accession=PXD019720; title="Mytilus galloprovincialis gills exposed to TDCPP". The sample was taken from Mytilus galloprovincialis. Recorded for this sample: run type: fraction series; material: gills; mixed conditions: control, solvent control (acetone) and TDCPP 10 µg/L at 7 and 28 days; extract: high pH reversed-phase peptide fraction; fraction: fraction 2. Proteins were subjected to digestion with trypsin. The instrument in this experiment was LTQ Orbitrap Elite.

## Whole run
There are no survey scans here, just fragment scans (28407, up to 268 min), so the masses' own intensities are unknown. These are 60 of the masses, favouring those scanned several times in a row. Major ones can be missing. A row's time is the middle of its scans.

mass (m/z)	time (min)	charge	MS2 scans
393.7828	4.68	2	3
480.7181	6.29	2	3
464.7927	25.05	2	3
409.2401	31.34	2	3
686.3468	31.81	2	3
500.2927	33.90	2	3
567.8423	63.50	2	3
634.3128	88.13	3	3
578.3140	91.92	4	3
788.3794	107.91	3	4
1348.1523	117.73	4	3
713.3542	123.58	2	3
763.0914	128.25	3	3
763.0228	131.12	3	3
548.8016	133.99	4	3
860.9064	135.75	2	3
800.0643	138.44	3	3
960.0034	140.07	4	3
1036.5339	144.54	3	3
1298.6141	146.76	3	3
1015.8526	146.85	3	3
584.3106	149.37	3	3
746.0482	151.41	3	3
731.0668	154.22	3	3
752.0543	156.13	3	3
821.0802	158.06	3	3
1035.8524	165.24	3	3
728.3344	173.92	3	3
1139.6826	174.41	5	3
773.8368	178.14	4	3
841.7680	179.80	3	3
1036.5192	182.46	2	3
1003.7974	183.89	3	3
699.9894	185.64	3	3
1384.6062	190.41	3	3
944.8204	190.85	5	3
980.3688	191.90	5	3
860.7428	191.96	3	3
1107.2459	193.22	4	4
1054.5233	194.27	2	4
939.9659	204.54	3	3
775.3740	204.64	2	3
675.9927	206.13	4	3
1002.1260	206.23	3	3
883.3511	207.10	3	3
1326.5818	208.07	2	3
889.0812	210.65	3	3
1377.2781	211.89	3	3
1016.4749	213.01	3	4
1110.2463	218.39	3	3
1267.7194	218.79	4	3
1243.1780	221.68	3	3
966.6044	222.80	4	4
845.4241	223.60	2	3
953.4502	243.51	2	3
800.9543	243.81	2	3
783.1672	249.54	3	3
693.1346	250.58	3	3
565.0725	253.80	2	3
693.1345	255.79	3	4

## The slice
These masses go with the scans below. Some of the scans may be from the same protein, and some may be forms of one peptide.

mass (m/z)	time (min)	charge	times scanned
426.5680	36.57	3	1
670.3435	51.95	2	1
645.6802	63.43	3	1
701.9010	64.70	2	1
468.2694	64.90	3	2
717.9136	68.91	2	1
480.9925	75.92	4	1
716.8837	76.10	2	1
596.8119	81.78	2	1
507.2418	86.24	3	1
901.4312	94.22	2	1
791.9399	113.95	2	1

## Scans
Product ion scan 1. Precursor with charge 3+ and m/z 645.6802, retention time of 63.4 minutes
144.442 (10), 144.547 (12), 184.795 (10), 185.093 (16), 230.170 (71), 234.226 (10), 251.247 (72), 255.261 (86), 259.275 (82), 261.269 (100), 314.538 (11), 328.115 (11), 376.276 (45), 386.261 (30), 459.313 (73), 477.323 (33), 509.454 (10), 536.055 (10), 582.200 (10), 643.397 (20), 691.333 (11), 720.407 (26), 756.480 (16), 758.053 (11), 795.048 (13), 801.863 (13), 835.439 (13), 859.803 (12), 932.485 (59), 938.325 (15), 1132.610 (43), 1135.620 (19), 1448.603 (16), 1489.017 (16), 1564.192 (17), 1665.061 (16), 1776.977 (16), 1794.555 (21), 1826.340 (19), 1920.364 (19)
Leading candidate: TK[TMT6plex]PSISC[Carbamidomethyl]PDDQTK[TMT6plex]
Conf.: 99%
Source protein: Laminin G domain-containing protein (MGAL_10B092396A, A0A8B6CD52)
Fragment annotation: 376.276: y1; 477.323: y2; 720.407: y4; 835.439: y5; 932.485: y6; 459.313: b2; 643.397: b4; 756.480: b5; 328.115: int PDD; 230.170: whole tag

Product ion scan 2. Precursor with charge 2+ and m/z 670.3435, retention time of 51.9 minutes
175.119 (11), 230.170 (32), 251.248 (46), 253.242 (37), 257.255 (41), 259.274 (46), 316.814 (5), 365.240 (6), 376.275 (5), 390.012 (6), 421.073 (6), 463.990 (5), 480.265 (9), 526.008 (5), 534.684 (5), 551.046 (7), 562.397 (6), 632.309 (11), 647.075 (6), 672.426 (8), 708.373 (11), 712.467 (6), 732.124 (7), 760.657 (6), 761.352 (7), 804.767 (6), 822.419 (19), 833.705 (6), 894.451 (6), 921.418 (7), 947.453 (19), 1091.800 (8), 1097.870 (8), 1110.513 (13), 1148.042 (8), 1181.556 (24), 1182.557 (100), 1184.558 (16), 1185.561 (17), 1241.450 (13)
Leading candidate: [TMT6plex]-YSVENASGQR
Conf.: 90%
Source protein: Phospholipid scramblase (MGAL_10B014537, A0A8B6H4B6)
Fragment annotation: 175.119: y1; 632.309: y6; 761.352: y7; 947.453: y9; 480.265: b2; 708.373: b4; 822.419: b5; 365.240: a1; 230.170: whole tag

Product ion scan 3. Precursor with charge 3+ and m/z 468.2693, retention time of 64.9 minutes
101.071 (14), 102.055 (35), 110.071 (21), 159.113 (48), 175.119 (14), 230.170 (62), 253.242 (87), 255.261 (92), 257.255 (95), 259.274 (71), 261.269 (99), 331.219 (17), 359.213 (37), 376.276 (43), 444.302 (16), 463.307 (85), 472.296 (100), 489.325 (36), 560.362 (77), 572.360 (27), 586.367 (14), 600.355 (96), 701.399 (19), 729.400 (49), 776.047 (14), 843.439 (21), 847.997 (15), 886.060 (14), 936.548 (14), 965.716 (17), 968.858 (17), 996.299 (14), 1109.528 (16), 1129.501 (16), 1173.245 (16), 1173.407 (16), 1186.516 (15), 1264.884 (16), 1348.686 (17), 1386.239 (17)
Leading candidate: [TMT6plex]-ELQENPSK[TMT6plex]
Conf.: 99%
Source protein: Protein dpy-30 homolog (MGAL_10B044508, A0A8B6BZA3)
Fragment annotation: 376.276: y1; 463.307: y2; 560.362: y3; 359.213: b1; 472.296: b2; 600.355: b3; 729.400: b4; 843.439: b5; 331.219: a1; 444.302: a2; 572.360: a3; 701.399: a4; 101.071: imm Q; 102.055: imm E; 230.170: whole tag

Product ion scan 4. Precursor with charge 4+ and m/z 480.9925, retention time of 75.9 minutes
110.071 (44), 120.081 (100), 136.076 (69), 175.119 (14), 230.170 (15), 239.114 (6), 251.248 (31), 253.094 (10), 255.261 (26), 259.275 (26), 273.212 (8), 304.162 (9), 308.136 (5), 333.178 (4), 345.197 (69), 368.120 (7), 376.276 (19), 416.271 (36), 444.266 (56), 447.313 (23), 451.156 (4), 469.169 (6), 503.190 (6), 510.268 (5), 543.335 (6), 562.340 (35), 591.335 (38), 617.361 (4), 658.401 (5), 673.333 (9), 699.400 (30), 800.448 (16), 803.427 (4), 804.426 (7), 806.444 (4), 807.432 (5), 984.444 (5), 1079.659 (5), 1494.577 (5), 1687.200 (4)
Leading candidate: [TMT6plex]-DVFYDDHTHDAK[TMT6plex]
Conf.: 99%
Source protein: Protein phosphatase 1 regulatory subunit 32 (MGAL_10B083336, A0A8B6DUH0)
Fragment annotation: 376.276: y1; 447.313: y2; 562.340: y3; 699.400: y4; 800.448: y5; 345.197: b1; 444.266: b2; 591.335: b3; 984.444: b6; 416.271: a2; 239.114: int HT; 253.094: int DH; 368.120: int DDH; 469.169: int DDHT; 110.071: imm H; 120.081: imm F; 136.076: imm Y; 230.170: whole tag

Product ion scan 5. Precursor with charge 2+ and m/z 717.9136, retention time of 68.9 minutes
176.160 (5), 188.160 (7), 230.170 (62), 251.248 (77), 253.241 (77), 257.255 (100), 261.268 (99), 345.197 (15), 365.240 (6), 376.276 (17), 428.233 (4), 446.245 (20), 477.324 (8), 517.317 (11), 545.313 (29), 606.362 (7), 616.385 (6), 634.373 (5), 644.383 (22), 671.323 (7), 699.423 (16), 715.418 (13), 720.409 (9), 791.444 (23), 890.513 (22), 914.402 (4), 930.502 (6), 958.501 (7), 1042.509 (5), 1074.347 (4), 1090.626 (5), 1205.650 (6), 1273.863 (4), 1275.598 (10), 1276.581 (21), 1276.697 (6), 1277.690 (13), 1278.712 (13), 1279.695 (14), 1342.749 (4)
Leading candidate: [TMT6plex]-DTVVANETK[TMT6plex]
Conf.: 99%
Source protein: Dynein heavy chain, axonemal (MGAL_10B021049, A0A8B6GFB5)
Fragment annotation: 376.276: y1; 477.324: y2; 606.362: y3; 720.409: y4; 791.444: y5; 890.513: y6; 1090.626: y8; 345.197: b1; 446.245: b2; 545.313: b3; 644.383: b4; 715.418: b5; 958.501: b7; 428.233: b2-18; 517.317: a3; 616.385: a4; 930.502: a7; 230.170: whole tag

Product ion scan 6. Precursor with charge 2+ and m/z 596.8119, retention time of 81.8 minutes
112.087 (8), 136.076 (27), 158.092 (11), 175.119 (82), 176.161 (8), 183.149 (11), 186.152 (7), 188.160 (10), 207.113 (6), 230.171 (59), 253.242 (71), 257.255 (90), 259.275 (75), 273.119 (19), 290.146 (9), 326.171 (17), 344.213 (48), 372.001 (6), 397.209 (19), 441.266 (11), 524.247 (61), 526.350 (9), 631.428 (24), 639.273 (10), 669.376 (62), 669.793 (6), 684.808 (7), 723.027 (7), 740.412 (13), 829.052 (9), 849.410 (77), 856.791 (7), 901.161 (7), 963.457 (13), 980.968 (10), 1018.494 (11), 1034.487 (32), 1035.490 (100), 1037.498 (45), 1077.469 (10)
Leading candidate: [TMT6plex]-NPIDAYDR
Conf.: 99%
Source protein: Protein phosphatase 1 regulatory subunit 32 (MGAL_10B083336, A0A8B6DUH0)
Fragment annotation: 175.119: y1; 290.146: y2; 524.247: y4; 639.273: y5; 849.410: y7; 344.213: b1; 441.266: b2; 669.376: b4; 740.412: b5; 158.092: y1-17; 273.119: y2-17; 526.350: a3; 326.171: int PID; 397.209: int PIDA; 112.087: imm R-17; 136.076: imm Y; 230.171: whole tag

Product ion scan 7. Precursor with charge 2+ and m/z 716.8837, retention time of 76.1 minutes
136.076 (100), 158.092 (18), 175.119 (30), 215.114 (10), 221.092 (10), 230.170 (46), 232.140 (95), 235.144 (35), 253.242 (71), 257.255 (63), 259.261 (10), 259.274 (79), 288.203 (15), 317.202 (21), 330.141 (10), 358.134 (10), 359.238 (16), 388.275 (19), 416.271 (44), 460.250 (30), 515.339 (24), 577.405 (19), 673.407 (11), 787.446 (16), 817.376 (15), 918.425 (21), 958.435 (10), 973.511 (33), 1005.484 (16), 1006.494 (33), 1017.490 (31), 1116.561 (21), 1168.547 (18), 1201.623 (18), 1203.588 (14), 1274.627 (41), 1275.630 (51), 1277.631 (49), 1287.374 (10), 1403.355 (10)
Leading candidate: [TMT6plex]-SVVTGGGADIDGR
Conf.: 99%
Source protein: Afadin (MGAL_10B075849, A0A8B6HJJ4)
Fragment annotation: 175.119: y1; 232.140: y2; 460.250: y4; 817.376: y9; 918.425: y10; 1017.490: y11; 1116.561: y12; 317.202: b1; 416.271: b2; 515.339: b3; 673.407: b5; 787.446: b7; 973.511: b9; 1201.623: b11; 158.092: y1-17; 215.114: y2-17; 330.141: y3-17; 388.275: a2; 230.170: whole tag

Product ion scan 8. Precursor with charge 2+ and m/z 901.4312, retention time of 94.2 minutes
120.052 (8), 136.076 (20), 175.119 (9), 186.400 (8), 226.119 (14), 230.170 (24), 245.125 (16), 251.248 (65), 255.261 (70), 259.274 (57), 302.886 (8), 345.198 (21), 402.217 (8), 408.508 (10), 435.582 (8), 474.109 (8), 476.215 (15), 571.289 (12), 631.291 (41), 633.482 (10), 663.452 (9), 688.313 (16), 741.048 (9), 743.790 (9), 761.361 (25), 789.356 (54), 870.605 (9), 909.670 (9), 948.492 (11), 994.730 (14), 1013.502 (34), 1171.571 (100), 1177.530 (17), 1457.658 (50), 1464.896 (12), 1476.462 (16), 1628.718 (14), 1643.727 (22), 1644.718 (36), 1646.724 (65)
Leading candidate: [TMT6plex]-DGNDGTPQYSLYSR
Conf.: 99%
Source protein: Outer dense fiber protein 3 (MGAL_10B080979, A0A8B6DJ12)
Fragment annotation: 175.119: y1; 1013.502: y8; 1171.571: y10; 1457.658: y13; 345.198: b1; 402.217: b2; 631.291: b4; 688.313: b5; 789.356: b6; 1177.530: b9; 245.125: y2-17; 761.361: a6; 476.215: int PQYS; 136.076: imm Y; 230.170: whole tag

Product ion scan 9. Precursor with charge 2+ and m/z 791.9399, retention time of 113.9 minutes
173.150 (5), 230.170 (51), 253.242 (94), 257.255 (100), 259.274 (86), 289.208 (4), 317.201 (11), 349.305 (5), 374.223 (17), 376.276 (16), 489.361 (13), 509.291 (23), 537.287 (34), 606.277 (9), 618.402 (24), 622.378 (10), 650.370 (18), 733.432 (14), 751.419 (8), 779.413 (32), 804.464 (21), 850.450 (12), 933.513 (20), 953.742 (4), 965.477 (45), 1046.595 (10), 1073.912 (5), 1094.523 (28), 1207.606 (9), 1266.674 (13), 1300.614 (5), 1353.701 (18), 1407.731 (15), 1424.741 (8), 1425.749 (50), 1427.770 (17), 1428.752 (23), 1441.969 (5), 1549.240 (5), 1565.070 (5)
Leading candidate: [TMT6plex]-SGYIEADELK[TMT6plex]
Conf.: 99%
Source protein: EF-hand domain-containing protein (MGAL_10B008306, A0A8B6GEP1)
Fragment annotation: 376.276: y1; 489.361: y2; 618.402: y3; 733.432: y4; 804.464: y5; 933.513: y6; 1046.595: y7; 1266.674: y9; 317.201: b1; 374.223: b2; 537.287: b3; 650.370: b4; 779.413: b5; 850.450: b6; 965.477: b7; 1094.523: b8; 1207.606: b9; 289.208: a1; 509.291: a3; 622.378: a4; 751.419: a5; 230.170: whole tag

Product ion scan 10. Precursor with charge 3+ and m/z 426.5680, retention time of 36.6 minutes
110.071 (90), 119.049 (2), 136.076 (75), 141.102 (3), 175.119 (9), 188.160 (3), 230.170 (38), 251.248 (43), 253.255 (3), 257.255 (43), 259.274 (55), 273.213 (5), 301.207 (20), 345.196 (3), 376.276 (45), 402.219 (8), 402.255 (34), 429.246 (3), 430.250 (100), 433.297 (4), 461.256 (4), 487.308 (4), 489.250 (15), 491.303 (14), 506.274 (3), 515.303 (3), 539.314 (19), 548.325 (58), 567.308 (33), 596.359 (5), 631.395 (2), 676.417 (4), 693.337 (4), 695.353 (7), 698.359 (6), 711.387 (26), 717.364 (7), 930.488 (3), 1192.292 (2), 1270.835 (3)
Leading candidate: [TMT6plex]-AEHYGDK[TMT6plex]
Conf.: 95%
Source protein: SEA domain-containing protein (MGAL_10B007096, A0A8B6GMY8)
Fragment annotation: 376.276: y1; 491.303: y2; 548.325: y3; 711.387: y4; 489.250: y6^2+; 301.207: b1; 430.250: b2; 567.308: b3; 273.213: a1; 402.255: a2; 539.314: a3; 110.071: imm H; 136.076: imm Y; 230.170: whole tag

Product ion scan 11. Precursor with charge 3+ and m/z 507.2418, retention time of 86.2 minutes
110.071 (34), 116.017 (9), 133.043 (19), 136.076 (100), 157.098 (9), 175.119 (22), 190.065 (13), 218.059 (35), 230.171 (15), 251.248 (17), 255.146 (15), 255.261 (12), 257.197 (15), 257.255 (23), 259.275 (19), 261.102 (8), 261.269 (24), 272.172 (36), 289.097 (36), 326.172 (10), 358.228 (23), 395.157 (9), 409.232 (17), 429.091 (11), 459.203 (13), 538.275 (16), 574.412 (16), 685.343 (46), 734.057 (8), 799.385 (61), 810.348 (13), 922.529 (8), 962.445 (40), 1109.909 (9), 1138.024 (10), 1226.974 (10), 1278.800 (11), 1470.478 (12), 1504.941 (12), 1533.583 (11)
Leading candidate: C[Carbamidomethyl]GALGVYNFEHPR
Conf.: 99%
Source protein: Laminin G domain-containing protein (MGAL_10B092396A, A0A8B6CD52)
Fragment annotation: 175.119: y1; 272.172: y2; 409.232: y3; 538.275: y4; 685.343: y5; 799.385: y6; 962.445: y7; 218.059: b2; 289.097: b3; 459.203: b5; 255.146: y2-17; 133.043: a1; 190.065: a2; 261.102: a3; 157.098: int GV; 110.071: imm H; 136.076: imm Y

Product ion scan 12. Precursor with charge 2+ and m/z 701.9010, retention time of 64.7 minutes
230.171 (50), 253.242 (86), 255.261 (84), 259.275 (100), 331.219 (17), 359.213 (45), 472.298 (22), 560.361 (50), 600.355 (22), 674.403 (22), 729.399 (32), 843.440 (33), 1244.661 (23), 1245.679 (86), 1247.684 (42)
Same neutral mass as scan 3, in a different charge state and at about the same time. The peaks in common include scan 3's b1, b2, b3, b4, b5 and y3.
Leading candidate: [TMT6plex]-ELQENPSK[TMT6plex]
Conf.: 99%
Source protein: Protein dpy-30 homolog (MGAL_10B044508, A0A8B6BZA3)
Fragment annotation: 560.361: y3; 674.403: y4; 359.213: b1; 472.298: b2; 600.355: b3; 729.399: b4; 843.440: b5; 331.219: a1; 230.171: whole tag

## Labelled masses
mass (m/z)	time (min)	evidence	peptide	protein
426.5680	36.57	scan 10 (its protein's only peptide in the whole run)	[TMT6plex]-AEHYGDK[TMT6plex]	SEA domain-containing protein (A0A8B6GMY8) (rests on one peptide)
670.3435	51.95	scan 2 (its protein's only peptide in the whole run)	[TMT6plex]-YSVENASGQR	Phospholipid scramblase (A0A8B6H4B6) (rests on one peptide)
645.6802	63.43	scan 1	TK[TMT6plex]PSISC[Carbamidomethyl]PDDQTK[TMT6plex]	Laminin G domain-containing protein (A0A8B6CD52)
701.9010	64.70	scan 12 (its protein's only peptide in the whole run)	[TMT6plex]-ELQENPSK[TMT6plex]	Protein dpy-30 homolog (A0A8B6BZA3) (rests on one peptide)
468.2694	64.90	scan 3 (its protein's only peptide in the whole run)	[TMT6plex]-ELQENPSK[TMT6plex]	Protein dpy-30 homolog (A0A8B6BZA3) (rests on one peptide)
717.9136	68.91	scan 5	[TMT6plex]-DTVVANETK[TMT6plex]	Dynein heavy chain, axonemal (A0A8B6GFB5)
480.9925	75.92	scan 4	[TMT6plex]-DVFYDDHTHDAK[TMT6plex]	Protein phosphatase 1 regulatory subunit 32 (A0A8B6DUH0)
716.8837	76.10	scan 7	[TMT6plex]-SVVTGGGADIDGR	Afadin (A0A8B6HJJ4)
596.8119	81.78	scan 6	[TMT6plex]-NPIDAYDR	Protein phosphatase 1 regulatory subunit 32 (A0A8B6DUH0)
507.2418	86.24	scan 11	C[Carbamidomethyl]GALGVYNFEHPR	Laminin G domain-containing protein (A0A8B6CD52)
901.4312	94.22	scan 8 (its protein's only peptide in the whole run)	[TMT6plex]-DGNDGTPQYSLYSR	Outer dense fiber protein 3 (A0A8B6DJ12) (rests on one peptide)
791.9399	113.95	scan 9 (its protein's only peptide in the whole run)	[TMT6plex]-SGYIEADELK[TMT6plex]	EF-hand domain-containing protein (A0A8B6GEP1) (rests on one peptide)

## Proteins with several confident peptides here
- Scans 1 and 11: 2 peptides of Laminin G domain-containing protein (MGAL_10B092396A, A0A8B6CD52). These scans cover residues 211-223 and 331-343 of its 352 residues.
- Scans 4 and 6: 2 peptides of Protein phosphatase 1 regulatory subunit 32 (MGAL_10B083336, A0A8B6DUH0). These scans cover residues 282-289 and 439-450 of its 458 residues.